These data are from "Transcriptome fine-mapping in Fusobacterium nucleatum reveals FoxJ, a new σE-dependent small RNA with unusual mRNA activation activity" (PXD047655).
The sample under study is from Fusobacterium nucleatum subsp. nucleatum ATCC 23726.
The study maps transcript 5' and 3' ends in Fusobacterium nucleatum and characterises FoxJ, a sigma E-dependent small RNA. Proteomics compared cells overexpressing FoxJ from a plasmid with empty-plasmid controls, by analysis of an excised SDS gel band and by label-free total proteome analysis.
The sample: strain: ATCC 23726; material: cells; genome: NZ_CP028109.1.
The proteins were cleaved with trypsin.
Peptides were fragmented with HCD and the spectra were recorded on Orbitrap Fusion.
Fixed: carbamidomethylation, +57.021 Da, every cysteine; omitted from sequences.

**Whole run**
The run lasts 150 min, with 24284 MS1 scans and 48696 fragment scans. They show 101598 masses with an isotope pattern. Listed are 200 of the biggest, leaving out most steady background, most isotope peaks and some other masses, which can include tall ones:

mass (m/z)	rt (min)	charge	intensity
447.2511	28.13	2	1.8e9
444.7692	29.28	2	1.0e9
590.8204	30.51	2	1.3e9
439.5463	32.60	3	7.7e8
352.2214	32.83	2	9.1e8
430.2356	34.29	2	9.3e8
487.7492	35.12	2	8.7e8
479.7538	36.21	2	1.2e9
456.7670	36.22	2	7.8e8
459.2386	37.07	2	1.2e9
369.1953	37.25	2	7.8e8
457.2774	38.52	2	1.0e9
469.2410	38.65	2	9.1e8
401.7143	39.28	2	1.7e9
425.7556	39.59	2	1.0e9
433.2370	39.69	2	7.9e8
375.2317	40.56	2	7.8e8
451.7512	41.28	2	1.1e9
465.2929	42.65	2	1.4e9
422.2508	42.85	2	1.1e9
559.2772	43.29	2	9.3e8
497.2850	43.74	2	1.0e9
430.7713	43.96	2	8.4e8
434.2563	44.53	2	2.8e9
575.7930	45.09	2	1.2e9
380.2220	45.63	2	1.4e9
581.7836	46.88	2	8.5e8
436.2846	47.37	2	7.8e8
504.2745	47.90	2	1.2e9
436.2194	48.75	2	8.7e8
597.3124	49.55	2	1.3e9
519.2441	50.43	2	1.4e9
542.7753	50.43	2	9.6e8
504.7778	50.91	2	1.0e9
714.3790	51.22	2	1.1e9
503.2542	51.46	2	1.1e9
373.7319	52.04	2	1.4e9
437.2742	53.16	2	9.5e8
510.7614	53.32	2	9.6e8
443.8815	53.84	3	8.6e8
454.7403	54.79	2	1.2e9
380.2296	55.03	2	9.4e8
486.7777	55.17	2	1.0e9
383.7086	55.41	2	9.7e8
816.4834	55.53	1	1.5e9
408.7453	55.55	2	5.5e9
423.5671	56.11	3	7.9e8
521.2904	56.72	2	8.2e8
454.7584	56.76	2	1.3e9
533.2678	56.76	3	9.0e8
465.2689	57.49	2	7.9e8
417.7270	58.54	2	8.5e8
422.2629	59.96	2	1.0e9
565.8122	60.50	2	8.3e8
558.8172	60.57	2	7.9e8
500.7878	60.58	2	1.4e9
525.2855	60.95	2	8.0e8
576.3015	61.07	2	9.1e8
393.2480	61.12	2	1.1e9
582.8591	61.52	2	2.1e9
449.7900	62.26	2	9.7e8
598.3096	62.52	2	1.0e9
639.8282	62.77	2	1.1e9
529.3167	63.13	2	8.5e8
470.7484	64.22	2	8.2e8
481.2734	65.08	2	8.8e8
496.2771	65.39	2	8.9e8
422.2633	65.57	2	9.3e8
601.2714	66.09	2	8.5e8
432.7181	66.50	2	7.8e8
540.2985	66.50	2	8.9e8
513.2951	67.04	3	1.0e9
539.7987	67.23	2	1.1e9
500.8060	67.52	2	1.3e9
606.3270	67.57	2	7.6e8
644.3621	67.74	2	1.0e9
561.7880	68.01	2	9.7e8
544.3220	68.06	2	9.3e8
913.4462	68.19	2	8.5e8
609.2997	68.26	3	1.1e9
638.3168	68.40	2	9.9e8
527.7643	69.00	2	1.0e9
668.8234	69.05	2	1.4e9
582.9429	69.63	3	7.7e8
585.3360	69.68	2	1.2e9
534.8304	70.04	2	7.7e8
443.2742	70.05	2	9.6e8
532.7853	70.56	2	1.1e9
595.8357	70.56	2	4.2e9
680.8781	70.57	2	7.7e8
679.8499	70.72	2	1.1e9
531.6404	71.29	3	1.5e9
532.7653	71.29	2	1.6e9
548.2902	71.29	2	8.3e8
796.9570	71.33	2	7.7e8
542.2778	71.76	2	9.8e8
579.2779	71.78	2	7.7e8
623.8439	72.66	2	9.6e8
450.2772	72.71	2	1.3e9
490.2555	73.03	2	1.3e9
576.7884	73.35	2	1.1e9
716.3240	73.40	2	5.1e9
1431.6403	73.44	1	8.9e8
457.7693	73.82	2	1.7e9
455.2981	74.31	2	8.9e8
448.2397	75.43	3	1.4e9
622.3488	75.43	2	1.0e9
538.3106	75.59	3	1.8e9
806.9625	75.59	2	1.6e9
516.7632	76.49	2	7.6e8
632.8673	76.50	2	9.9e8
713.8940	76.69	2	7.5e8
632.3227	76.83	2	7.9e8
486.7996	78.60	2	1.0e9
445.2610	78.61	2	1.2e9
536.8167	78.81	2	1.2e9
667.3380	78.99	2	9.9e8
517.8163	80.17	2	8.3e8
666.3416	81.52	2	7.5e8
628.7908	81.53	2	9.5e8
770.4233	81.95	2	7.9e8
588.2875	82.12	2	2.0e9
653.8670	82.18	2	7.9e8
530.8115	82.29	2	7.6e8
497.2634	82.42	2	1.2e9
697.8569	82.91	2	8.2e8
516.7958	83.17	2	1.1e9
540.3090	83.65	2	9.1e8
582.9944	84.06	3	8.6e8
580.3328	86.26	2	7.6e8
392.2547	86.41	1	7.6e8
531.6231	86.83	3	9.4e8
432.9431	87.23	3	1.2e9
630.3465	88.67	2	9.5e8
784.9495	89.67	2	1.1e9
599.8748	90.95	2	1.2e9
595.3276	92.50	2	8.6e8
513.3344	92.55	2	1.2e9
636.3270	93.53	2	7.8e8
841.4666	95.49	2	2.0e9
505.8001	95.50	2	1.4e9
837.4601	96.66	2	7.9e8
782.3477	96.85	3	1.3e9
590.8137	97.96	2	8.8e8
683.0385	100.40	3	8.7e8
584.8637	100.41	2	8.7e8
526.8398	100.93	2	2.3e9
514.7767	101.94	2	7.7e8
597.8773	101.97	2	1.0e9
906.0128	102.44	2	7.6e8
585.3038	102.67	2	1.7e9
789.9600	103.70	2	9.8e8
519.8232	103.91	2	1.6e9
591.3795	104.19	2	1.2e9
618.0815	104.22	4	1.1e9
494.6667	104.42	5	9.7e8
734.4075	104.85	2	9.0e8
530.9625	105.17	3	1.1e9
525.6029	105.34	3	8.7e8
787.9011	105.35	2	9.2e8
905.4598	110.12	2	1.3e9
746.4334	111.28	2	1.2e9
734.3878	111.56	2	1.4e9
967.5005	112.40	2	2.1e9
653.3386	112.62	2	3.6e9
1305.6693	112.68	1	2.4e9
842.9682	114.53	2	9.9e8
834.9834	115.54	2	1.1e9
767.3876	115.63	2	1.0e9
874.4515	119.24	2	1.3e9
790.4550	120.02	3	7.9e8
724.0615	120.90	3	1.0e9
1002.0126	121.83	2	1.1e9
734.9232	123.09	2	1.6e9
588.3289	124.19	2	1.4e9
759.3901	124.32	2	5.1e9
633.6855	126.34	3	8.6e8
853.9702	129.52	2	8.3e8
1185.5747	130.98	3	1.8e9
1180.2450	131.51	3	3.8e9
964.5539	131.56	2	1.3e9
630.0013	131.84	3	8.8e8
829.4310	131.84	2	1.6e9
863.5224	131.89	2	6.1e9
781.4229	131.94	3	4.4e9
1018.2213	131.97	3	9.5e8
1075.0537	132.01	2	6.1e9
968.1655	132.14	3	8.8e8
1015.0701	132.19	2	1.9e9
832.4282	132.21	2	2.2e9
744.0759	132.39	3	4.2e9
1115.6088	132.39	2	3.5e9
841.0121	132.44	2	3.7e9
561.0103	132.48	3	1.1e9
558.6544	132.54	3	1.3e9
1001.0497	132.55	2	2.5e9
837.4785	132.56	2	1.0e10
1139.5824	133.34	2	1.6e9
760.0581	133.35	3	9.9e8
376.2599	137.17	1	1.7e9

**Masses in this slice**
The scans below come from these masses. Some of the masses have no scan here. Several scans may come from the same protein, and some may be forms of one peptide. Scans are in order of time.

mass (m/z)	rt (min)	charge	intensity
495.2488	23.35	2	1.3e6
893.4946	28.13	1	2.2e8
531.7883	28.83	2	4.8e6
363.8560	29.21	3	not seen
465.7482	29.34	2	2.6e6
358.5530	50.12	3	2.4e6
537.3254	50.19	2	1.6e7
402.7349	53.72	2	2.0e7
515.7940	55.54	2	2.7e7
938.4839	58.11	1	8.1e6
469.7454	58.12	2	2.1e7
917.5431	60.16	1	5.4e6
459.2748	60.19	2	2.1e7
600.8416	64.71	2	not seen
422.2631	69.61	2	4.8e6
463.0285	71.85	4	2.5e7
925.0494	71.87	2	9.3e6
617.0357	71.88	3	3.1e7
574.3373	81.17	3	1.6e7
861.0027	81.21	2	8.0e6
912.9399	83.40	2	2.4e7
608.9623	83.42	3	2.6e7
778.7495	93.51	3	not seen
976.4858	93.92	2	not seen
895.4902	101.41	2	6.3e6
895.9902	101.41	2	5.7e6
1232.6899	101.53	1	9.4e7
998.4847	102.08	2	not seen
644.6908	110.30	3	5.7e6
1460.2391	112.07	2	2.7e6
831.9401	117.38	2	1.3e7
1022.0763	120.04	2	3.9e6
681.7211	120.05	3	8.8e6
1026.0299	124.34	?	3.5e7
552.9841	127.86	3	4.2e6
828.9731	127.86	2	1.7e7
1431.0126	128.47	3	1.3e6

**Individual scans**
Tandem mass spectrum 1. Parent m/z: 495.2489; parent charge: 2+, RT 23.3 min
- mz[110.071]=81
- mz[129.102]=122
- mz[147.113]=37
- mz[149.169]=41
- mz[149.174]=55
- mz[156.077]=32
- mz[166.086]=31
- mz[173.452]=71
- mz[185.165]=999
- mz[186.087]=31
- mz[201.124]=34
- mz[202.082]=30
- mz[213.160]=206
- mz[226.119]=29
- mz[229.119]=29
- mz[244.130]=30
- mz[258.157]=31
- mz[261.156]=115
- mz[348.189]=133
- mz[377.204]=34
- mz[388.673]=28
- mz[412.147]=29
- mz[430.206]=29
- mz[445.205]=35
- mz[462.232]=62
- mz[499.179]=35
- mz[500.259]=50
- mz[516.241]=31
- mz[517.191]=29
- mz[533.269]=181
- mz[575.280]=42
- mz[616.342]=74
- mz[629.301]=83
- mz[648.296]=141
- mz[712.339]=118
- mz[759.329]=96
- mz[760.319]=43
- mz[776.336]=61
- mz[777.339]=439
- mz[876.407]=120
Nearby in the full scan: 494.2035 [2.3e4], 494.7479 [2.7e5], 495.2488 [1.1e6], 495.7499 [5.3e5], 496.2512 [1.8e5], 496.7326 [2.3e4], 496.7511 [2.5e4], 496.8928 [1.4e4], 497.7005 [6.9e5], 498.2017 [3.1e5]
Candidate sequences: {"LVEDANSNK": "99%"}
From: Heavy metal translocating P-type ATPase (HMPREF0397_1123, D5RD38)
Marked peaks:
y(1)-H2O+	129.102
y(1)+	147.113
a(2)+	185.165
int AN	186.087
int VE-CO	201.124
int NS	202.082
b(2)+	213.160
int VE	229.119
y(2)-NH3+	244.130
y(2)+	261.156
y(3)+	348.189
y(4)-NH3+	445.205
y(4)+	462.232
y(5)-NH3+	516.241
y(5)+	533.269
y(6)+	648.296
y(7)-H2O+	759.329
y(7)-NH3+	760.319
y(7)+	777.339
y(8)+	876.407

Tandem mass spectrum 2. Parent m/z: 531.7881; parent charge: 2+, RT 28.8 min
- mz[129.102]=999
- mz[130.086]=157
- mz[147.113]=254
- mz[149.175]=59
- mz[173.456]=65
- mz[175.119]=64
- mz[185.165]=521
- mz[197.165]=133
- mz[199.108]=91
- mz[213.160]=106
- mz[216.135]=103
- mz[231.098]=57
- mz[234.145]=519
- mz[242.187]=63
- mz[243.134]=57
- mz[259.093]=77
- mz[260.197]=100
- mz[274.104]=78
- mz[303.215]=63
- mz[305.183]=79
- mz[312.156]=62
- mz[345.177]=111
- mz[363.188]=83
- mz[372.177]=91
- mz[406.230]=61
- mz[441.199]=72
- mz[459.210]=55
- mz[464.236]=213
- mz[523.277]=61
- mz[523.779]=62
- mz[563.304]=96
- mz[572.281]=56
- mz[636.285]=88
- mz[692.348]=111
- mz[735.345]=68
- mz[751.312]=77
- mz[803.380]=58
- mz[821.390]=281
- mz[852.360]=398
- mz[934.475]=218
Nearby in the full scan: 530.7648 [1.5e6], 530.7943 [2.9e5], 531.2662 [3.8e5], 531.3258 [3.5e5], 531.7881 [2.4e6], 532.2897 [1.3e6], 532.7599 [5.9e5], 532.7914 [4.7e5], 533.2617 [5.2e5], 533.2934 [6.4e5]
Candidate sequences: {"KLEEVTESK": "99%"}
From: Chromosome partition protein Smc (smc, D5RCG8)
Marked peaks:
y(1)-H2O+	129.102
y(1)-NH3+	130.086
y(1)+	147.113
y(2)-H2O+	216.135
y(2)+	234.145
b(2)+	242.187
y(3)-H2O+	345.177
y(3)+	363.188
int LEE	372.177
int EEVT	459.210
y(4)+	464.236
parent-NH3++	523.277
parent-NH3++ isotope	523.779
y(5)+	563.304
y(6)+	692.348
y(7)-H2O+	803.380
y(7)+	821.390
y(8)+	934.475

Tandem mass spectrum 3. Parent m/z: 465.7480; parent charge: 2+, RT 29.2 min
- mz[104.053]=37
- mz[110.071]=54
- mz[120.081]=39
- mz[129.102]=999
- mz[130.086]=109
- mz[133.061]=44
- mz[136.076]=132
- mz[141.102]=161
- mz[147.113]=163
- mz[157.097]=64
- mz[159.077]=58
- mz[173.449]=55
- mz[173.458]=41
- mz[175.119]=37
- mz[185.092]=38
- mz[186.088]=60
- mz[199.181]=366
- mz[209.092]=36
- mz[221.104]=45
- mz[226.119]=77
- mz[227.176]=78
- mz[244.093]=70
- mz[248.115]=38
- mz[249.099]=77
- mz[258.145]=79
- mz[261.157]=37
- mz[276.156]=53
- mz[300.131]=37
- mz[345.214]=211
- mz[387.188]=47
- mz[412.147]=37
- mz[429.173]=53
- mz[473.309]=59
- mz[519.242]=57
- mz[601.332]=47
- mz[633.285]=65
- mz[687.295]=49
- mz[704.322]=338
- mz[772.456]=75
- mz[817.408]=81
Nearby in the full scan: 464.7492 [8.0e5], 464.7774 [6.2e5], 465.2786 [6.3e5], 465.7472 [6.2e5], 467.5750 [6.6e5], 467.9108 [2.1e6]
Candidate sequences: {"LLANNEEK": "99%"}
From: Chromosome partition protein Smc (smc, D5RCG8)
Marked peaks:
y(1)-H2O+	129.102
y(1)-NH3+	130.086
y(1)+	147.113
a(2)+	199.181
b(2)+	227.176
y(2)-H2O+	258.145
y(2)+	276.156
int ANN	300.131
y(3)-H2O+	387.188
int ANNE	429.173
y(4)+	519.242
y(5)+	633.285
y(6)-NH3+	687.295
y(6)+	704.322
y(7)+	817.408

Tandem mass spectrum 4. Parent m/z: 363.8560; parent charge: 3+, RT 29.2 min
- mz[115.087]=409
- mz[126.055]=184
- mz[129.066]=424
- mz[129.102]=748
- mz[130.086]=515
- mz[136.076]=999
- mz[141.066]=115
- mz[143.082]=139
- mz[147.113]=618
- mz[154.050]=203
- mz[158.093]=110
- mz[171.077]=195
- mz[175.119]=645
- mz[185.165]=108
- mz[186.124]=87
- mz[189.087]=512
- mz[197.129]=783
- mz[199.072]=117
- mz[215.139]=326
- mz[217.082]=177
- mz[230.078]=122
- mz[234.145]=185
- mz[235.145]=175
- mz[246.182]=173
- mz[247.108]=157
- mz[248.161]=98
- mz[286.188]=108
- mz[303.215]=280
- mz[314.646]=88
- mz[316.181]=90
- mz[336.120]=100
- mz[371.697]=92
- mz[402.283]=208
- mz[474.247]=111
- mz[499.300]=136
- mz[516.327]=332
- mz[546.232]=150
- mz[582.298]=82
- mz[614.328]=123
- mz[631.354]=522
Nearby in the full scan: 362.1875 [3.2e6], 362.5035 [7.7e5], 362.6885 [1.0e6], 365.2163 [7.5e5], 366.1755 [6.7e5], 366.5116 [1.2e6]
Candidate sequences: {"EISEDNVKR": "99%"}
From: Heavy metal translocating P-type ATPase (HMPREF0397_1123, D5RD38)
Marked peaks:
y(1)-NH3+	158.093
y(1)+	175.119
a(2)+	215.139
y(2)-NH3+	286.188
y(2)+	303.215
y(5)++	316.181
y(6)-H2O++	371.697
y(3)+	402.283
y(4)-NH3+	499.300
y(4)+	516.327
y(5)-NH3+	614.328
y(5)+	631.354

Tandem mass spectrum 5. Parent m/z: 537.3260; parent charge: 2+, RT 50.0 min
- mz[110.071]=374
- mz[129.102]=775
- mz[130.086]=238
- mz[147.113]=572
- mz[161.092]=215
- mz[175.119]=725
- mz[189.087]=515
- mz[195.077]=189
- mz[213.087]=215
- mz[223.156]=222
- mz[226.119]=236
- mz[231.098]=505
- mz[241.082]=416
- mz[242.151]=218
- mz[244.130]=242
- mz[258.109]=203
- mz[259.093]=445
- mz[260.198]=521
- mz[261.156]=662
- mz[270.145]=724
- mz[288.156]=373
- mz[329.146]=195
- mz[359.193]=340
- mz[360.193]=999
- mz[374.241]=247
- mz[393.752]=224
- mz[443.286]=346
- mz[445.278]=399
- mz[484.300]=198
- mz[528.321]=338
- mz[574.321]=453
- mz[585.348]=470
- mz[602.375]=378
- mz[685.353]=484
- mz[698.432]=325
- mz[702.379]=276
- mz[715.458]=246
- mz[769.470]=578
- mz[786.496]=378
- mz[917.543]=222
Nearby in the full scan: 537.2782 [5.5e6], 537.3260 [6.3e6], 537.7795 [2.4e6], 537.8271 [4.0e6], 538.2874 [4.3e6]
Candidate sequences: {"STVALTGIRR": "99%"}
From: Heavy metal translocating P-type ATPase (HMPREF0397_1123, D5RD38)
Marked peaks:
a(2)+	161.092
y(1)+	175.119
b(2)+	189.087
b(3)-H2O+	270.145
b(3)+	288.156
b(4)+	359.193
y(7)++	393.752
y(8)++	443.286
y(4)-NH3+	484.300
parent-H2O++	528.321
y(5)-NH3+	585.348
y(5)+	602.375
y(6)-NH3+	698.432
y(6)+	715.458
y(7)-NH3+	769.470
y(7)+	786.496

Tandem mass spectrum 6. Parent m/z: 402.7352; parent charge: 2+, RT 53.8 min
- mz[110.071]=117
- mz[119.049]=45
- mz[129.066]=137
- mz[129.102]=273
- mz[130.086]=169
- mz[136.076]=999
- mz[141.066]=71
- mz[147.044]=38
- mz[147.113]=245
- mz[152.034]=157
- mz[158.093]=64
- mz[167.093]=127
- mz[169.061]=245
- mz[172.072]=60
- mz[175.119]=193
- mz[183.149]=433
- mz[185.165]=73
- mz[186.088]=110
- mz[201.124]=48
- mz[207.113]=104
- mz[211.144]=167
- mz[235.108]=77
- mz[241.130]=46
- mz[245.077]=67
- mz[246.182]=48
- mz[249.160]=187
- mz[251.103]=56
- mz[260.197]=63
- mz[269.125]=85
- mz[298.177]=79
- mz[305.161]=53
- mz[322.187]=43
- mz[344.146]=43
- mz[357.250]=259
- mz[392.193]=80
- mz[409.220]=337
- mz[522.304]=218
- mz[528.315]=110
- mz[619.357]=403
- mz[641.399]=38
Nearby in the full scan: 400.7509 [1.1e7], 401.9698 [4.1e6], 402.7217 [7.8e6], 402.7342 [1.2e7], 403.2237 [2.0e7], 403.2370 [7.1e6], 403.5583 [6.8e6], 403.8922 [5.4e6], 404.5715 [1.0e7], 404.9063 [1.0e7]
Candidate sequences: {"YIGNPLK": "99%"}
From: Heavy metal translocating P-type ATPase (HMPREF0397_1123, D5RD38)
Marked peaks:
y(1)-H2O+	129.102
y(1)-NH3+	130.086
imm. Y	136.076
y(1)+	147.113
a(2)+	249.160
y(2)+	260.197
int GNP	269.125
y(3)+	357.250
y(5)+	528.315
y(6)+	641.399

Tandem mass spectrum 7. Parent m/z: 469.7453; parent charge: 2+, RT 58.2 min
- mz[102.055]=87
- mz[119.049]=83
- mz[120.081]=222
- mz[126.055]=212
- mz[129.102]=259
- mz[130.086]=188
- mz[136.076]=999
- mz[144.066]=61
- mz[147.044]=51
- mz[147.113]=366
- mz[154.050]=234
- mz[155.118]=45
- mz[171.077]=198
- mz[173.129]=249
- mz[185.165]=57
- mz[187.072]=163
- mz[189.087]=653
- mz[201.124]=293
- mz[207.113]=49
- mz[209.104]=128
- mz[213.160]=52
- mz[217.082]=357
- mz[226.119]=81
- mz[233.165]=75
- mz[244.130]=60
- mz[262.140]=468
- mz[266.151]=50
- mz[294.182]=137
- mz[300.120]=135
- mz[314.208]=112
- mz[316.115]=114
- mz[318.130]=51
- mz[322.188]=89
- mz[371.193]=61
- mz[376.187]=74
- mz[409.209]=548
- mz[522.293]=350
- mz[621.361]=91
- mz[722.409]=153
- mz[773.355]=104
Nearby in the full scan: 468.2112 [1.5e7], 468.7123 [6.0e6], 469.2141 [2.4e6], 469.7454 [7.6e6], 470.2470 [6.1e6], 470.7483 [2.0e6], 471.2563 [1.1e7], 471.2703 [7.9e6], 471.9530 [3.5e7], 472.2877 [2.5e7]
Candidate sequences: {"SETVIFDK": "99%"}
From: Heavy metal translocating P-type ATPase (HMPREF0397_1123, D5RD38)
Marked peaks:
imm. E	102.055
imm. F	120.081
y(1)-H2O+	129.102
y(1)-NH3+	130.086
y(1)+	147.113
int TV-CO	173.129
int VI-CO	185.165
a(2)+	189.087
int TV	201.124
int VI	213.160
b(2)+	217.082
y(2)-H2O+	244.130
y(2)+	262.140
b(3)-H2O+	300.120
int TVI	314.208
b(3)+	318.130
int IFD	376.187
y(3)+	409.209
y(4)+	522.293
y(5)+	621.361
y(6)+	722.409

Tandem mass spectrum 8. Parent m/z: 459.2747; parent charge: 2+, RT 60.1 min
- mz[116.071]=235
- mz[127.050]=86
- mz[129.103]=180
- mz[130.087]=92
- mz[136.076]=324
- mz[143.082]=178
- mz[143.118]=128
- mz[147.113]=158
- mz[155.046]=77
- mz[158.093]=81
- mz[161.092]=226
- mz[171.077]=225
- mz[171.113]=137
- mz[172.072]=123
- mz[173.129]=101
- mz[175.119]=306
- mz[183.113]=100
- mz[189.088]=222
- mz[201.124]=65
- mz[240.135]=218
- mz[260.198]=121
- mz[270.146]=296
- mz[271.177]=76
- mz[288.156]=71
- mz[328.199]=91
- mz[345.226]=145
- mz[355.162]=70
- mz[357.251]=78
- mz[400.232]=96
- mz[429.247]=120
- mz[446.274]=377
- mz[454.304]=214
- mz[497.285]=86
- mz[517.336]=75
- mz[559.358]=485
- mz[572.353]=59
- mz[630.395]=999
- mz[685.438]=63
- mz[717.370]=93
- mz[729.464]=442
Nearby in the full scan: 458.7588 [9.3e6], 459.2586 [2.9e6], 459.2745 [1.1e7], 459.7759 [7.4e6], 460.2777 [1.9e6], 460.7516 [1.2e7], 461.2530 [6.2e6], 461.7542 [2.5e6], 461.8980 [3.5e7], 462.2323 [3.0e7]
Relative to scan 5, this peptide measures about 156.10 Da lighter. Recurring here: scan 5's b(2)+, b(3)+ and y(1)+. Moved by the same mass: that scan's y(5)+ to 446.274 (y(4)+ here), y(6)+ to 559.358 (y(5)+ here), y(7)+ to 630.395 (y(6)+ here).
Candidate sequences: {"STVALTGIR": "99%"}
From: Heavy metal translocating P-type ATPase (HMPREF0397_1123, D5RD38)
Marked peaks:
int VA-CO	143.118
y(1)-NH3+	158.093
a(2)+	161.092
b(2)-H2O+	171.077
int VA	171.113
int TV-CO	173.129
y(1)+	175.119
int TV-H2O	183.113
b(2)+	189.088
int TV	201.124
b(3)-H2O+	270.146
y(2)-NH3+	271.177
b(3)+	288.156
y(3)-NH3+	328.199
y(3)+	345.226
y(4)-NH3+	429.247
y(4)+	446.274
y(5)+	559.358
y(6)+	630.395
y(7)+	729.464

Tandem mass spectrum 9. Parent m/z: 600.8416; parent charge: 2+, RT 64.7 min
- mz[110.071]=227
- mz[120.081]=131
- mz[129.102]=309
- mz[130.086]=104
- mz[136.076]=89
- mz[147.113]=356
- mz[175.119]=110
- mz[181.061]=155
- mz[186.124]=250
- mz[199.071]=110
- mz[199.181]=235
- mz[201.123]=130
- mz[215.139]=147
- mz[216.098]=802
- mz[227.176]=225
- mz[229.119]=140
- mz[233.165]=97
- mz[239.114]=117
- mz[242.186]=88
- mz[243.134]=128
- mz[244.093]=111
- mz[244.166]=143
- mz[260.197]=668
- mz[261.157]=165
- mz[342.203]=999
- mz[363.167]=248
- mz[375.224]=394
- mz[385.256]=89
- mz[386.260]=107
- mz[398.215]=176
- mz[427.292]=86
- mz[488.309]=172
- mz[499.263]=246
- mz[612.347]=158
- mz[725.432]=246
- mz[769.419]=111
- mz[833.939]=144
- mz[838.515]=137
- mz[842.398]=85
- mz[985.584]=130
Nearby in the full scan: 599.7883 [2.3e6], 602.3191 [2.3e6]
Candidate sequences: {"SQFILITHNK": "99%"}
From: Chromosome partition protein Smc (smc, D5RCG8)
Marked peaks:
imm. H	110.071
imm. F	120.081
y(1)-H2O+	129.102
y(1)-NH3+	130.086
y(1)+	147.113
b(2)-NH3+	199.071
b(2)+	216.098
y(2)+	261.157
b(3)+	363.167
y(3)+	398.215
y(4)+	499.263
y(5)+	612.347
y(6)+	725.432
y(7)+	838.515
y(8)+	985.584

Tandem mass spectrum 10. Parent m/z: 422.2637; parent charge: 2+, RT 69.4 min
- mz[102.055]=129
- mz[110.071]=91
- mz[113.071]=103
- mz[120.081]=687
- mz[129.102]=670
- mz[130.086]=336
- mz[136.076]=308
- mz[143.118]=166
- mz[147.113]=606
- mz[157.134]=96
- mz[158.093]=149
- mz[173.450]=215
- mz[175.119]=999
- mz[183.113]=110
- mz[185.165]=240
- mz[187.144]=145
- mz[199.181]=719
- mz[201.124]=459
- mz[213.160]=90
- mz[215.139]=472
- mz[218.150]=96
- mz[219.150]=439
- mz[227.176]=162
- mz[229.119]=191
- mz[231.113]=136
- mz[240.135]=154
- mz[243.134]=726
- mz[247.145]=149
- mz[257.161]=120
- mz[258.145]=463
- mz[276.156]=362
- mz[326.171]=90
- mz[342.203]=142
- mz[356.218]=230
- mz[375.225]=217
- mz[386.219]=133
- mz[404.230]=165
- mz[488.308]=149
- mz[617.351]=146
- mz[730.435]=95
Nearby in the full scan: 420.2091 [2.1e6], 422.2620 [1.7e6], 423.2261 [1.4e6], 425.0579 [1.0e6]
Candidate sequences: {"LIELVEK": "90%"}
From: DegT/DnrJ/EryC1/StrS aminotransferase family protein (HMPREF0397_1958, D5RFH3)
Marked peaks:
imm. E	102.055
y(1)-H2O+	129.102
y(1)-NH3+	130.086
y(1)+	147.113
a(2)+	199.181
b(2)+	227.176
y(2)-H2O+	258.145
y(2)+	276.156
int ELV	342.203
b(3)+	356.218
y(3)+	375.225
y(4)+	488.308
y(5)+	617.351
y(6)+	730.435

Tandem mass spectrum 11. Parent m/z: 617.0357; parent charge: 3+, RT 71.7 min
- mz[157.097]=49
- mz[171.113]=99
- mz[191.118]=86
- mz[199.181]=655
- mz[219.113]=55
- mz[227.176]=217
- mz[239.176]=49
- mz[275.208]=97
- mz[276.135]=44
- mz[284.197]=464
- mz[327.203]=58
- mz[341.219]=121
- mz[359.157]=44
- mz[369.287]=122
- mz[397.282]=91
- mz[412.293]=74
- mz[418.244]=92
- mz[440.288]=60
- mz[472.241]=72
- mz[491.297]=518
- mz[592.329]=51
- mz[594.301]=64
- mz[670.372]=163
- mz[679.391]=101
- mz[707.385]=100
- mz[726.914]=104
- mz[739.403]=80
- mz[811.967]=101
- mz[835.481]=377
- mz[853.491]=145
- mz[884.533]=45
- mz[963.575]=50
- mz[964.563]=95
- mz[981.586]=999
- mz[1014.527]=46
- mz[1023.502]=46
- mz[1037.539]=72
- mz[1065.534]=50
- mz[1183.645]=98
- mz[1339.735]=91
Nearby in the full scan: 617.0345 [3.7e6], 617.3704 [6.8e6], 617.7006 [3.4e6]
Candidate sequences: {"IIGLIGVSDPPRENIKK": "99%"}
From: Heavy metal translocating P-type ATPase (HMPREF0397_1123, D5RD38)
Marked peaks:
int GV	157.097
int IG	171.113
a(2)+	199.181
b(2)+	227.176
y(2)+	275.208
b(3)+	284.197
int GLIG	341.219
int GVSD	359.157
a(4)+	369.287
b(4)+	397.282
y(8)++	491.297
y(10)++	592.329
int PPREN	594.301
y(12)++	670.372
int PPRENI	707.385
y(13)++	726.914
y(15)++	811.967
y(7)+	884.533
y(8)-H2O+	963.575
y(8)-NH3+	964.563
y(8)+	981.586
y(10)+	1183.645
y(12)+	1339.735

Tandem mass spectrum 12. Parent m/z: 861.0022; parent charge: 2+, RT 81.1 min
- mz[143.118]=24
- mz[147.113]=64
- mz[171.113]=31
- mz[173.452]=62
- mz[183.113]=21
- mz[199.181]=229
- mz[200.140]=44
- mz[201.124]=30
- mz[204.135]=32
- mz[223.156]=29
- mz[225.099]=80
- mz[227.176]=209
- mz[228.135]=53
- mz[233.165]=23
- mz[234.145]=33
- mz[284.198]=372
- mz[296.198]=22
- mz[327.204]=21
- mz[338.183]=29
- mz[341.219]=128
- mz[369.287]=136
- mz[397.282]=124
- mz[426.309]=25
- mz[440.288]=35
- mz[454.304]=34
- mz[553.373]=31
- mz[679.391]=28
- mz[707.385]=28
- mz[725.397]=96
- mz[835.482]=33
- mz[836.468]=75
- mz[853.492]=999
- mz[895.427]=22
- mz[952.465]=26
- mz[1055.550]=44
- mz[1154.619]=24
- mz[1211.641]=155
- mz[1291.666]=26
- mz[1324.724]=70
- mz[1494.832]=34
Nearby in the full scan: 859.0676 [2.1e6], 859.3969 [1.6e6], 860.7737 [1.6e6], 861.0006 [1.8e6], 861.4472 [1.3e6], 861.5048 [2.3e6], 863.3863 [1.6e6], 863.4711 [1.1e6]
Relative to scan 11, the neutral mass is about 128.10 Da lighter. Shared peaks include that scan's b(2)+, b(3)+ and b(4)+. Shifted by that mass: that scan's y(2)+ to 147.113 (y(1)+ here), y(8)+ to 853.492 (y(7)+ here), y(10)+ to 1055.550 (y(9)+ here), y(12)+ to 1211.641 (y(11)+ here).
Candidate sequences: {"IIGLIGVSDPPRENIK": "99%"}
From: Heavy metal translocating P-type ATPase (HMPREF0397_1123, D5RD38)
Marked peaks:
int IG-CO	143.118
y(1)+	147.113
int IG	171.113
a(2)+	199.181
int NI-CO	200.140
b(2)+	227.176
int NI	228.135
b(3)+	284.198
int GLIG	341.219
a(4)+	369.287
b(4)+	397.282
int PPRENI	707.385
y(7)-H2O+	835.482
y(7)-NH3+	836.468
y(7)+	853.492
y(9)+	1055.550
y(10)+	1154.619
y(11)+	1211.641
y(12)+	1324.724
y(14)+	1494.832

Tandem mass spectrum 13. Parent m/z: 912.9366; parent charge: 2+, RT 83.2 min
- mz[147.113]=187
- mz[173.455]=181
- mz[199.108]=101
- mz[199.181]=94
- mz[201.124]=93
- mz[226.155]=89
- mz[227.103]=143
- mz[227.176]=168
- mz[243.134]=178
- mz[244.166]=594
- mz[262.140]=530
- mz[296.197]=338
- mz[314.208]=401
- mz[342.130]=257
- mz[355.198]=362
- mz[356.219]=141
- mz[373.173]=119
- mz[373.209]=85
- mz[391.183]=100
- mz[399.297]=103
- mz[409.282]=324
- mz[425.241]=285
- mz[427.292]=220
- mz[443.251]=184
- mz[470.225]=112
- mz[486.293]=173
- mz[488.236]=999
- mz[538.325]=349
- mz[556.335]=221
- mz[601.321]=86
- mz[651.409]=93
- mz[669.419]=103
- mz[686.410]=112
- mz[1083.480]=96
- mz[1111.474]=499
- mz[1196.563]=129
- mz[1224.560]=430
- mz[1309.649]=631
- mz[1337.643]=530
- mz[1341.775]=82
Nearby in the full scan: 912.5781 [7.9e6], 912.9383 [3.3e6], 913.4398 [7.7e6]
Candidate sequences: {"MSIDRYESELLPEDK": "90%"}
From: Heavy metal translocating P-type ATPase (HMPREF0397_1123, D5RD38)
Marked peaks:
y(1)+	147.113
y(2)+	262.140
int PED	342.130
int ELL	356.219
y(3)-H2O+	373.173
y(3)+	391.183
int SELL	443.251
y(4)-H2O+	470.225
y(4)+	488.236
y(5)+	601.321
a(9)+	1083.480
b(9)+	1111.474
a(10)+	1196.563
b(10)+	1224.560
a(11)+	1309.649
b(11)+	1337.643

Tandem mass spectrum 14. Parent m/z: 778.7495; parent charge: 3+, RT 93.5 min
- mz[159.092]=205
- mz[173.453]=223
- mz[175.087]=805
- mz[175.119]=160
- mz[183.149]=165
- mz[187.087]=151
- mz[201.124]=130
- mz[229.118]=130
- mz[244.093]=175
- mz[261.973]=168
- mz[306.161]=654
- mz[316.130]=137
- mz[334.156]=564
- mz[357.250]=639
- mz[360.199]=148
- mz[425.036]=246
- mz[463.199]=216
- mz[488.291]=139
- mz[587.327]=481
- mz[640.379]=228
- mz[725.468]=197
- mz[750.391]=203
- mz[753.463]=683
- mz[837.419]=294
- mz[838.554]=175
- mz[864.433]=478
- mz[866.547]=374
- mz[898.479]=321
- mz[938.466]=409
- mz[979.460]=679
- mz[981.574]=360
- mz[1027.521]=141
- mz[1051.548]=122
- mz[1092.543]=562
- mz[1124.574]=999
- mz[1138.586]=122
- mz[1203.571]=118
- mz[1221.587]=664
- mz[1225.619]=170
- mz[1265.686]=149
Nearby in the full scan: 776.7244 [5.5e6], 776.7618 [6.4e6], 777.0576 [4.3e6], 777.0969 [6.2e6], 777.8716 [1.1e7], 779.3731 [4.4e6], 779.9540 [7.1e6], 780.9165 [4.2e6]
Candidate sequences: {"IIRGEALIDQSSITGEYMPIK": "99%"}
From: Heavy metal translocating P-type ATPase (HMPREF0397_1123, D5RD38)
Marked peaks:
y(3)+	357.250
y(4)+	488.291
b(6)+	640.379
a(7)+	725.468
b(7)+	753.463
y(7)+	837.419
a(8)+	838.554
b(8)+	866.547
y(8)+	938.466
b(9)+	981.574
y(9)+	1051.548
y(10)+	1138.586
y(11)+	1225.619
b(12)-H2O+	1265.686
Another precursor seems to contribute: FWEIDNYGGIGQR, charge 2, m/z 777.87; its peaks: y(1)+ 175.119, b(2)+ 334.156, y(3)+ 360.199, b(3)+ 463.199, y(6)+ 587.327, y(7)+ 750.391, y(8)+ 864.433, y(9)+ 979.460, y(10)+ 1092.543, y(11)+ 1221.587

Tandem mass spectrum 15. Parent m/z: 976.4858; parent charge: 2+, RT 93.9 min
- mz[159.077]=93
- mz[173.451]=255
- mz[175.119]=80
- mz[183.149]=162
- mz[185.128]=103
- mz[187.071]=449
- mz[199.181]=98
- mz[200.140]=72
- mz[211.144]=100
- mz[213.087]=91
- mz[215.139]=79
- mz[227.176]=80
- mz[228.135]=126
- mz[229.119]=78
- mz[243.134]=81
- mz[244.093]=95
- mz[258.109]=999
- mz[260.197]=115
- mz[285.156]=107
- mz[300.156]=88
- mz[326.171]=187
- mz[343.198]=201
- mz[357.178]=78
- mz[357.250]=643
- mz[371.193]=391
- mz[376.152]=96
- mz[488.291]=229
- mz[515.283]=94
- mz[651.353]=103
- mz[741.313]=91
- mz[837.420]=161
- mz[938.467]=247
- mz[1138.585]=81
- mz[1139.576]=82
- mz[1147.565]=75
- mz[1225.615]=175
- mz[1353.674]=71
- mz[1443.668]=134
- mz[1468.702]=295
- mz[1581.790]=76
Compared with scan 14, the neutral mass is about 382.27 Da lighter. Recurring here: that scan's y(3)+, y(4)+, y(7)+, y(8)+, y(10)+ and y(11)+. Moved by the same mass: scan 14's b(6)+ to 258.109 (b(3)+ here), b(7)+ to 371.193 (b(4)+ here).
Candidate sequences: {"GEALIDQSSITGEYMPIK": "99%"}
From: Heavy metal translocating P-type ATPase (HMPREF0397_1123, D5RD38)
Marked peaks:
a(2)+	159.077
int PI-CO	183.149
int AL	185.128
b(2)+	187.071
int LI-CO	199.181
int PI	211.144
int IT	215.139
int LI	227.176
int ID	229.119
int DQ	244.093
b(3)+	258.109
y(2)+	260.197
a(4)+	343.198
int IDQ	357.178
y(3)+	357.250
b(4)+	371.193
y(4)+	488.291
y(5)+	651.353
y(7)+	837.420
y(8)+	938.467
y(10)+	1138.585
y(11)+	1225.615
y(12)+	1353.674
y(13)+	1468.702
y(14)+	1581.790

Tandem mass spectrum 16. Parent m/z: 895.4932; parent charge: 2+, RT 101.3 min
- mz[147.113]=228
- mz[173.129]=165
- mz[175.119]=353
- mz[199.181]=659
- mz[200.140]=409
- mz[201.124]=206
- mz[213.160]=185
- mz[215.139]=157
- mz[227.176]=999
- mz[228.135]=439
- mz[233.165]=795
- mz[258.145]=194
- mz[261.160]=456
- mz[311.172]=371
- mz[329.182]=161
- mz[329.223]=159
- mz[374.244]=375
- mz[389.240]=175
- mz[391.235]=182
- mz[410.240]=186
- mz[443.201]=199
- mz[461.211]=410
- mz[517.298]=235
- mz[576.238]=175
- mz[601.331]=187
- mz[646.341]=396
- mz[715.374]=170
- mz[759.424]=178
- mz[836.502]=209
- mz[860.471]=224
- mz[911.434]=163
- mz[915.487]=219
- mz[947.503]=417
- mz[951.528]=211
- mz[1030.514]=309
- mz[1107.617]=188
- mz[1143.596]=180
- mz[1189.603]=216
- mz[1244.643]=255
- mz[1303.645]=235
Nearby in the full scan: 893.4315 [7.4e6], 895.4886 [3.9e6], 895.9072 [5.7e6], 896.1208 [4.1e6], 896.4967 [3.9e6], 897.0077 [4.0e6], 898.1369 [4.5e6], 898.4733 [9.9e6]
Candidate sequences: {"ILFLNNQSTIEQLEK": "99%"}
From: Chromosome partition protein Smc (smc, D5RCG8)
Marked peaks:
y(1)+	147.113
a(2)+	199.181
b(2)+	227.176
y(2)-H2O+	258.145
b(3)+	374.244
y(3)+	389.240
y(4)+	517.298
y(5)+	646.341
y(6)+	759.424
y(7)+	860.471
y(8)+	947.503
y(10)+	1189.603
y(11)+	1303.645

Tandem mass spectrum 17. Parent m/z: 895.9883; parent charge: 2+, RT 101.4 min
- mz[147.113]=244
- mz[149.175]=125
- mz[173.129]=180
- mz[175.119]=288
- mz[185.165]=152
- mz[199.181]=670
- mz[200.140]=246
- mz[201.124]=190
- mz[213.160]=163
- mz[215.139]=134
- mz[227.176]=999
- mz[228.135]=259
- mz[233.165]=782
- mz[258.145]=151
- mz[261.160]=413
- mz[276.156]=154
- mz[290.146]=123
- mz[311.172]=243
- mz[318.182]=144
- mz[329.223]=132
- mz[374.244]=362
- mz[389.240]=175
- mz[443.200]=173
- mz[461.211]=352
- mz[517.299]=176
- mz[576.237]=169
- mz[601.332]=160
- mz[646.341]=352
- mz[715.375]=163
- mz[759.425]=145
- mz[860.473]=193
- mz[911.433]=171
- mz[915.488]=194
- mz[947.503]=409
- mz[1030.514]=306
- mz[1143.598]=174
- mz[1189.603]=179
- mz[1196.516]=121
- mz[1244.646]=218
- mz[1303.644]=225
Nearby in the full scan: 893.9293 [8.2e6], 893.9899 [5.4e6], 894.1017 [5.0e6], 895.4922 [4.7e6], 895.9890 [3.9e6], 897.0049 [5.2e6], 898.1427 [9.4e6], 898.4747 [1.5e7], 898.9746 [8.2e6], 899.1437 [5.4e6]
Candidate sequences: {"ILFLNNQSTIEQLEK via the M+1 peak": "99%"}
From: Chromosome partition protein Smc (smc, D5RCG8)
Marked peaks:
y(1)+	147.113
a(2)+	199.181
int LN-CO	200.140
int TI	215.139
b(2)+	227.176
int LN	228.135
int LF-CO	233.165
y(2)-H2O+	258.145
int LF	261.160
y(2)+	276.156
b(3)+	374.244
y(3)+	389.240
y(4)+	517.299
y(5)+	646.341
y(6)+	759.425
y(7)+	860.473
y(8)+	947.503
y(10)+	1189.603
y(11)+	1303.644

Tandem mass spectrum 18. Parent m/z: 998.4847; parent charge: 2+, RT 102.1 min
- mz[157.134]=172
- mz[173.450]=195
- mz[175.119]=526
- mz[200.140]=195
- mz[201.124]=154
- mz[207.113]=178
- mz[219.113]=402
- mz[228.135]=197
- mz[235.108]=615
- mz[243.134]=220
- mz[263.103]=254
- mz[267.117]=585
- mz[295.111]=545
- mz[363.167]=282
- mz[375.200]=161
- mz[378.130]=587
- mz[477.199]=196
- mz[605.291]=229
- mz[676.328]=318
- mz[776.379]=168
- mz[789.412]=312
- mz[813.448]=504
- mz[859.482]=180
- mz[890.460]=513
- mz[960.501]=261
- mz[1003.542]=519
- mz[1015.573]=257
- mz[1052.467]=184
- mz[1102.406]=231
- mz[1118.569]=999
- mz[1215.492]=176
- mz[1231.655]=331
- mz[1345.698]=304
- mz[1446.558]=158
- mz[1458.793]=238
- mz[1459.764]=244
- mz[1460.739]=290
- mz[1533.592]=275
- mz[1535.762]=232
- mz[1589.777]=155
Candidate sequences: {"YMLENNIDLTLATEAER": "99%"}
From: Heavy metal translocating P-type ATPase (HMPREF0397_1123, D5RD38)
Marked peaks:
y(1)+	175.119
int NI-CO	200.140
int NI	228.135
int LE	243.134
a(2)+	267.117
b(2)+	295.111
y(3)+	375.200
y(5)+	605.291
y(6)+	676.328
y(7)+	789.412
y(8)+	890.460
y(9)+	1003.542
y(10)+	1118.569
y(11)+	1231.655
y(12)+	1345.698

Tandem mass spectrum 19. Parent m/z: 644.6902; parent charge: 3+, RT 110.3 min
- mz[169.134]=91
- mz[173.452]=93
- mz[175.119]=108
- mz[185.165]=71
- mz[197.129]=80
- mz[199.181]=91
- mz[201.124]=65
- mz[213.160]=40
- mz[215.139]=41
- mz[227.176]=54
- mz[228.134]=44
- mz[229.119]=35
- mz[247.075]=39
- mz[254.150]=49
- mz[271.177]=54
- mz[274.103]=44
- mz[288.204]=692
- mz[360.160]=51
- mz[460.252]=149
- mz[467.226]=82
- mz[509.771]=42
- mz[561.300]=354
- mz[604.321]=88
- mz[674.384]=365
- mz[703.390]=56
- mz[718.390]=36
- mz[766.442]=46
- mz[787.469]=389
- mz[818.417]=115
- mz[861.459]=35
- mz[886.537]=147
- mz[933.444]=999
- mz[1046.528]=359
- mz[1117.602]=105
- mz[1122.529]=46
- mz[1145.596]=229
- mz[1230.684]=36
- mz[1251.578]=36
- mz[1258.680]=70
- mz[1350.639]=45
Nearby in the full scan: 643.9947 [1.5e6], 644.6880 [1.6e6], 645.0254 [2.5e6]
Candidate sequences: {"LRNYGVDDIVLLTGDLR": "99%"}
From: Heavy metal translocating P-type ATPase (HMPREF0397_1123, D5RD38)
Marked peaks:
y(1)+	175.119
int IV-CO	185.165
int LT-H2O	197.129
int LL-CO	199.181
int DI-CO	201.124
int IV	213.160
int LT	215.139
int LL	227.176
int DI	229.119
y(2)-NH3+	271.177
int TGD	274.103
y(2)+	288.204
y(4)+	460.252
b(8)++	467.226
y(5)+	561.300
b(5)+	604.321
y(6)+	674.384
b(6)+	703.390
y(7)+	787.469
b(7)+	818.417
y(8)+	886.537
b(8)+	933.444
b(9)+	1046.528
a(10)+	1117.602
b(10)+	1145.596
a(11)+	1230.684
b(11)+	1258.680

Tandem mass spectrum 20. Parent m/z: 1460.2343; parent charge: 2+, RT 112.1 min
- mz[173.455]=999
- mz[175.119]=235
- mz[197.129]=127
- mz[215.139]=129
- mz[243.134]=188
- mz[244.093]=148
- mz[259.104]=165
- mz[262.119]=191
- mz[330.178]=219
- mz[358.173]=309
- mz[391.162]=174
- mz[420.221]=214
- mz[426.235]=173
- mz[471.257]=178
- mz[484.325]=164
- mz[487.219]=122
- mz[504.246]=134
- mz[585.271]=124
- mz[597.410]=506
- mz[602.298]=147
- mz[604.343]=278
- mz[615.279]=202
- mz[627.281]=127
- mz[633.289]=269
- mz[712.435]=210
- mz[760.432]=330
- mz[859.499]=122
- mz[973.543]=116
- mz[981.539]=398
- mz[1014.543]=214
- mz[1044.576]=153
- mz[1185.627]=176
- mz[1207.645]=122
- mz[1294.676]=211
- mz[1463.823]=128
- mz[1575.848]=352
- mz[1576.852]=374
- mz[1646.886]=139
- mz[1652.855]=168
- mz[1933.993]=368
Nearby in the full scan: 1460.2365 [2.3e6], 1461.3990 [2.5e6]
Candidate sequences: {"GSNVIMIGDGVNDAPALSYANVGVALGSTR via the M+1 peak": "55%", "GSNVIMIGDGVN(deam)DAPALSYANVGVALGSTR": "45%"}
From: Heavy metal translocating P-type ATPase (HMPREF0397_1123, D5RD38)
Marked peaks for the first candidate:
y(1)+	175.119
b(3)+	259.104
a(4)+	330.178
b(4)+	358.173
y(4)+	420.221
b(5)+	471.257
b(6)-NH3+	585.271
b(6)+	602.298
y(6)+	604.343
y(8)+	760.432
y(9)+	859.499
y(10)+	973.543
y(11)+	1044.576
y(12)+	1207.645
y(13)+	1294.676
y(16)+	1575.848
y(16)+ isotope	1576.852
y(17)+	1646.886

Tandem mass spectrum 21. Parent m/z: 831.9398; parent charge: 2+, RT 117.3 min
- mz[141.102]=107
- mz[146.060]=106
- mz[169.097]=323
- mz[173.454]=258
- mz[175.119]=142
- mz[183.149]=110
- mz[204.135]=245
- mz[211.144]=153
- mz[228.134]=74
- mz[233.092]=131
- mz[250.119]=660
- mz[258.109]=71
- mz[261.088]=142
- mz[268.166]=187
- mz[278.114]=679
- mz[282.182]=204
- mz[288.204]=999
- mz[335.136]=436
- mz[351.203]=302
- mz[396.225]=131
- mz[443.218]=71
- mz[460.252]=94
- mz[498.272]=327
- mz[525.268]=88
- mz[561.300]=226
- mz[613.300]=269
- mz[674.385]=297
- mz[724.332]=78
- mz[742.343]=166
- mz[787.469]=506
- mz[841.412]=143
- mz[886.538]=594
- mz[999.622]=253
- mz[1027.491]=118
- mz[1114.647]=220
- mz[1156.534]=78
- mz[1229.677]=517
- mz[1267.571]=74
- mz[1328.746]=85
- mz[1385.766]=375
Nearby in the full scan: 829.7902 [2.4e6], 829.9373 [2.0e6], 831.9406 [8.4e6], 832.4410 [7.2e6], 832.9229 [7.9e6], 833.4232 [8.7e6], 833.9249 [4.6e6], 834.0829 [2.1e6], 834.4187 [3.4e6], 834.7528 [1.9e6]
Relative to scan 19, the neutral mass is about 269.18 Da lighter. Shared peaks include scan 19's y(1)+, y(2)+, y(4)+, y(5)+, y(6)+, y(7)+ and y(8)+. Moved by the same mass: that scan's b(5)+ to 335.136 (b(3)+ here).
Candidate sequences: {"NYGVDDIVLLTGDLR": "99%"}
From: Heavy metal translocating P-type ATPase (HMPREF0397_1123, D5RD38)
Marked peaks:
y(1)+	175.119
a(2)+	250.119
b(2)-NH3+	261.088
b(2)+	278.114
y(2)+	288.204
b(3)+	335.136
y(4)+	460.252
y(5)+	561.300
y(6)+	674.385
y(7)+	787.469
y(8)+	886.538
y(9)+	999.622
y(10)+	1114.647
y(11)+	1229.677
y(12)+	1328.746
y(13)+	1385.766

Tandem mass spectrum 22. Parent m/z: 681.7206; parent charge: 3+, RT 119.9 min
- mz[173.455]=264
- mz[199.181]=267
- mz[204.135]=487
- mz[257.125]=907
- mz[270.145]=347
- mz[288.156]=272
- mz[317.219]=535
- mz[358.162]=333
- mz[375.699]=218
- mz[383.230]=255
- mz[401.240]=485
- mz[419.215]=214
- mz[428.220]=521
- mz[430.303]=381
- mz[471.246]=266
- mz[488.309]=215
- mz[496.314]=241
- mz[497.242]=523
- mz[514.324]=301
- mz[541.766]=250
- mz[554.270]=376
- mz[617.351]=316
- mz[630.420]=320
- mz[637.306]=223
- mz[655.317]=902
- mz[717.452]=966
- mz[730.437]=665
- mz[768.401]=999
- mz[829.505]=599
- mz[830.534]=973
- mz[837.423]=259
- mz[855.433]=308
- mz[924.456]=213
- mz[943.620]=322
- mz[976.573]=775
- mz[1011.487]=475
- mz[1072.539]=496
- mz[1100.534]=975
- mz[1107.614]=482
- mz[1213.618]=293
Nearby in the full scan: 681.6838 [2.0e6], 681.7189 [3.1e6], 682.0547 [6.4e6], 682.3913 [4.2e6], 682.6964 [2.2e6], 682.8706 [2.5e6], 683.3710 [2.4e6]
Candidate sequences: {"RPNADTLSSSAIISSILLGK": "99%"}
From: Heavy metal translocating P-type ATPase (HMPREF0397_1123, D5RD38)
Marked peaks:
y(2)+	204.135
int LSS-H2O	270.145
int LSS	288.156
y(3)+	317.219
b(7)-H2O++	375.699
int IISS	401.240
b(8)-H2O++	419.215
b(8)++	428.220
y(4)+	430.303
b(11)-H2O++	541.766
b(5)+	554.270
y(6)+	630.420
b(6)-H2O+	637.306
b(6)+	655.317
y(7)+	717.452
b(7)+	768.401
y(8)+	830.534
b(8)-H2O+	837.423
b(8)+	855.433
b(9)-H2O+	924.456
y(9)+	943.620
b(10)-H2O+	1011.487
a(11)+	1072.539
b(11)+	1100.534
b(12)+	1213.618
Another precursor seems to contribute: AGQMFVLEDLIK, charge 2, m/z 682.37; its peaks: b(3)+ 257.125, y(4)+ 488.309, y(5)+ 617.351, y(6)+ 730.437, y(7)+ 829.505, y(8)+ 976.573, y(9)+ 1107.614

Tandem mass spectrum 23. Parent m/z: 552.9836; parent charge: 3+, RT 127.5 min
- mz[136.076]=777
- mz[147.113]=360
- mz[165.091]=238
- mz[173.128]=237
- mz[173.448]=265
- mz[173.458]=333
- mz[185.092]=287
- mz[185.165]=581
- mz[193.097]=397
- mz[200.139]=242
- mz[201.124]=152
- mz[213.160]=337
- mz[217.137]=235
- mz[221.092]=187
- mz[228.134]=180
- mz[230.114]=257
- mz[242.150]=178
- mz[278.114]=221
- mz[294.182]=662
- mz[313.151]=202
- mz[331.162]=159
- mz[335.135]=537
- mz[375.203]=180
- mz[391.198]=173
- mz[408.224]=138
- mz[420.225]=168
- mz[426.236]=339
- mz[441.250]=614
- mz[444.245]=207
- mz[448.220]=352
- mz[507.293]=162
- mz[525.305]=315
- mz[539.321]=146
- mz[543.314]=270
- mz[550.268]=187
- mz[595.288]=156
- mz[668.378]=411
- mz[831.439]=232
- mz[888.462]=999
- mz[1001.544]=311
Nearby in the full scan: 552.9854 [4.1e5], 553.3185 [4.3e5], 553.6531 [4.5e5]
Candidate sequences: {"IVTTAGLLGYNLFFK": "99%"}
From: Heavy metal translocating P-type ATPase (HMPREF0397_1123, D5RD38)
Marked peaks:
imm. Y	136.076
y(1)+	147.113
int VT-CO	173.128
a(2)+	185.165
int GY-CO	193.097
int NL-CO	200.139
int VT	201.124
b(2)+	213.160
int GY	221.092
int NL	228.134
int TAG	230.114
int AGL	242.150
int YN	278.114
y(2)+	294.182
int TTAG	331.162
int GYN	335.135
int NLF	375.203
int YNL	391.198
y(3)+	441.250
int LGYN	448.220
b(6)-H2O+	525.305
b(6)+	543.314
y(5)+	668.378
y(6)+	831.439
y(7)+	888.462
y(8)+	1001.544

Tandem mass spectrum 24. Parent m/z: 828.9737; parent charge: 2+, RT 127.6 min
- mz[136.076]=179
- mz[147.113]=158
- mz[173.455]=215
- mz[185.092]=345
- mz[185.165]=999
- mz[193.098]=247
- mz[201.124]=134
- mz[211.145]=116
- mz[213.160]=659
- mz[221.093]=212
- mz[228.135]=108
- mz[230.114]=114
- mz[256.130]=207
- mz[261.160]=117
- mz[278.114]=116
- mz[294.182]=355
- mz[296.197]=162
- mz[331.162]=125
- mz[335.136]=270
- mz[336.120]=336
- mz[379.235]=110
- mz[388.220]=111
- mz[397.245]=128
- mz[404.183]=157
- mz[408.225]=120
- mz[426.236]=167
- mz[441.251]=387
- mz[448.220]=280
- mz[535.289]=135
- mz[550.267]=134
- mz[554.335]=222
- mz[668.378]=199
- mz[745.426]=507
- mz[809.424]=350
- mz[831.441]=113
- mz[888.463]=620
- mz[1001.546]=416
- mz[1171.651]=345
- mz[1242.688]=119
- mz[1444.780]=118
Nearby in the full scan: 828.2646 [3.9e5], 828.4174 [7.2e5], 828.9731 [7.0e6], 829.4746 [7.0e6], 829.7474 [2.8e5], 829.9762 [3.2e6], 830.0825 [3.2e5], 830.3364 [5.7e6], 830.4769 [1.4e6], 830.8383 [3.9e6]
Same neutral mass as scan 23, in a different charge state and at about the same time. Shared peaks include scan 23's b(2)+, y(1)+, y(2)+, y(3)+, y(5)+, y(6)+, y(7)+ and y(8)+.
Candidate sequences: {"IVTTAGLLGYNLFFK": "99%"}
From: Heavy metal translocating P-type ATPase (HMPREF0397_1123, D5RD38)
Marked peaks:
imm. Y	136.076
y(1)+	147.113
a(2)+	185.165
int GY-CO	193.098
int VT	201.124
b(2)+	213.160
int GY	221.093
int NL	228.135
int TAG	230.114
int LF	261.160
int YN	278.114
y(2)+	294.182
b(3)-H2O+	296.197
int TTAG	331.162
int GYN	335.136
b(4)-H2O+	397.245
y(3)+	441.251
int LGYN	448.220
y(4)+	554.335
y(5)+	668.378
y(6)+	831.441
y(7)+	888.463
y(8)+	1001.546
y(10)+	1171.651
y(11)+	1242.688
y(13)+	1444.780

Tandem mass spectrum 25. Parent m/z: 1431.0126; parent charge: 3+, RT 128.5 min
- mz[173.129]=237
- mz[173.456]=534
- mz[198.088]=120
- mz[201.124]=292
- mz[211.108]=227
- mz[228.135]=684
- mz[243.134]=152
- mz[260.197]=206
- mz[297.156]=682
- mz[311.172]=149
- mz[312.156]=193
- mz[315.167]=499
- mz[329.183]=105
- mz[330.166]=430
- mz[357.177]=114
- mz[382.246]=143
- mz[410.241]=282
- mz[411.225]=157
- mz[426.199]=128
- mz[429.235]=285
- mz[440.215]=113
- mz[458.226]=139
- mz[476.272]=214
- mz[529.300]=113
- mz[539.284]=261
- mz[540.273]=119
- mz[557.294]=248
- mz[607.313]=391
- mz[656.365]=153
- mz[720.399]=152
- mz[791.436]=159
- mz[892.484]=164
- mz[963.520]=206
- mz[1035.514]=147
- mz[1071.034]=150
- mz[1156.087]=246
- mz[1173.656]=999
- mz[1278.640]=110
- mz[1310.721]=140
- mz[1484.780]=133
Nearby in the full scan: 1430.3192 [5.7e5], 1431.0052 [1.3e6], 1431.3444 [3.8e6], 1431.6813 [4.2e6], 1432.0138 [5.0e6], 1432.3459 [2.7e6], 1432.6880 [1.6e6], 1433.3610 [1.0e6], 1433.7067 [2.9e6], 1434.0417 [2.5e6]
Candidate sequences: {"VQSIEVFDNNMSENEMIGLAGAAEEQSSHPLATAIMSEIK": "90%"}
From: Heavy metal translocating P-type ATPase (HMPREF0397_1123, D5RD38)
Marked peaks:
int SI-CO	173.129
int SI	201.124
b(2)-NH3+	211.108
b(2)+	228.135
int IE	243.134
y(2)+	260.197
b(3)-H2O+	297.156
int QSI-H2O	311.172
int SIE-H2O	312.156
b(3)+	315.167
int QSI	329.183
int SIE	330.166
b(4)-H2O+	410.241
b(4)-NH3+	411.225
int SIEV	429.235
int QSIE	458.226
y(4)+	476.272
a(5)+	529.300
b(5)-H2O+	539.284
b(5)-NH3+	540.273
b(5)+	557.294
y(5)+	607.313
b(6)+	656.365
y(6)+	720.399
y(7)+	791.436
y(8)+	892.484
y(9)+	963.520
y(20)++	1035.514
y(21)++	1071.034
y(23)++	1156.087
y(11)+	1173.656
y(12)+	1310.721
y(14)+	1484.780

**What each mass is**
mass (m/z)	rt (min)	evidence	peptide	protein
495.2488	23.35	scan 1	LVEDANSNK	Heavy metal translocating P-type ATPase (D5RD38)
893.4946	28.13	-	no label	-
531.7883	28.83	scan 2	KLEEVTESK	smc
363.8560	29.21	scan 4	EISEDNVKR	Heavy metal translocating P-type ATPase (D5RD38)
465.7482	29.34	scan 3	LLANNEEK	smc
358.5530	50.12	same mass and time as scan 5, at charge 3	STVALTGIRR	Heavy metal translocating P-type ATPase (D5RD38)
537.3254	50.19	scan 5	STVALTGIRR	Heavy metal translocating P-type ATPase (D5RD38)
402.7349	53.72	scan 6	YIGNPLK	Heavy metal translocating P-type ATPase (D5RD38)
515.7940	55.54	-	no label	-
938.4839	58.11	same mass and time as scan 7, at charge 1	SETVIFDK	Heavy metal translocating P-type ATPase (D5RD38)
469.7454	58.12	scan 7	SETVIFDK	Heavy metal translocating P-type ATPase (D5RD38)
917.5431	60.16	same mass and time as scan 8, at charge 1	STVALTGIR	Heavy metal translocating P-type ATPase (D5RD38)
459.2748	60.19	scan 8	STVALTGIR	Heavy metal translocating P-type ATPase (D5RD38)
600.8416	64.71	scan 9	SQFILITHNK	smc
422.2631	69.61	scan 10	LIELVEK	DegT/DnrJ/EryC1/StrS aminotransferase family protein (D5RFH3)
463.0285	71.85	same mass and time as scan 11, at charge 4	IIGLIGVSDPPRENIKK	Heavy metal translocating P-type ATPase (D5RD38)
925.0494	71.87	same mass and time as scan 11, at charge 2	IIGLIGVSDPPRENIKK	Heavy metal translocating P-type ATPase (D5RD38)
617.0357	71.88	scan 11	IIGLIGVSDPPRENIKK	Heavy metal translocating P-type ATPase (D5RD38)
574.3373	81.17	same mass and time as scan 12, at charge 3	IIGLIGVSDPPRENIK	Heavy metal translocating P-type ATPase (D5RD38)
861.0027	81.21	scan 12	IIGLIGVSDPPRENIK	Heavy metal translocating P-type ATPase (D5RD38)
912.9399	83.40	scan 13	MSIDRYESELLPEDK	Heavy metal translocating P-type ATPase (D5RD38)
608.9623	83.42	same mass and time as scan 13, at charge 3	MSIDRYESELLPEDK	Heavy metal translocating P-type ATPase (D5RD38)
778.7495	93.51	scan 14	IIRGEALIDQSSITGEYMPIK	Heavy metal translocating P-type ATPase (D5RD38)
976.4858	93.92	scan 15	GEALIDQSSITGEYMPIK	Heavy metal translocating P-type ATPase (D5RD38)
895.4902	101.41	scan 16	ILFLNNQSTIEQLEK	smc
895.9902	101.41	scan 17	ILFLNNQSTIEQLEK via the M+1 peak	smc
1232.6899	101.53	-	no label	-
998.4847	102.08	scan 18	YMLENNIDLTLATEAER	Heavy metal translocating P-type ATPase (D5RD38)
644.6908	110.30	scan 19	LRNYGVDDIVLLTGDLR	Heavy metal translocating P-type ATPase (D5RD38)
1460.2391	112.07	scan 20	GSNVIMIGDGVNDAPALSYANVGVALGSTR via the M+1 peak (uncertain)	Heavy metal translocating P-type ATPase (D5RD38)
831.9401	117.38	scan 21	NYGVDDIVLLTGDLR	Heavy metal translocating P-type ATPase (D5RD38)
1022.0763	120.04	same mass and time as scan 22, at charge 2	RPNADTLSSSAIISSILLGK	Heavy metal translocating P-type ATPase (D5RD38)
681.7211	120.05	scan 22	RPNADTLSSSAIISSILLGK	Heavy metal translocating P-type ATPase (D5RD38)
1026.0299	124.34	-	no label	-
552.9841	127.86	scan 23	IVTTAGLLGYNLFFK	Heavy metal translocating P-type ATPase (D5RD38)
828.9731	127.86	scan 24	IVTTAGLLGYNLFFK	Heavy metal translocating P-type ATPase (D5RD38)
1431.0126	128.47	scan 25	VQSIEVFDNNMSENEMIGLAGAAEEQSSHPLATAIMSEIK	Heavy metal translocating P-type ATPase (D5RD38)

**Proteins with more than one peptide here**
- Scans 1, 4, 5, 6, 7, 8, 11, 12, 13, 14, 15, 18, 19, 20, 21, 22, 23, 24 and 25: 18 peptides of Heavy metal translocating P-type ATPase (HMPREF0397_1123, D5RD38). These scans cover residues 28-34, 118-132, 135-144, 173-192, 235-243, 269-289, 326-334, 415-422, 433-472, 512-528, 546-562, 567-583, 593-607 and 618-647 of its 735 residues.
- Scans 2, 3, 9, 16 and 17: 4 peptides of Chromosome partition protein Smc (smc, D5RCG8). These scans cover residues 345-353, 440-447, 824-838 and 1144-1153 of its 1193 residues.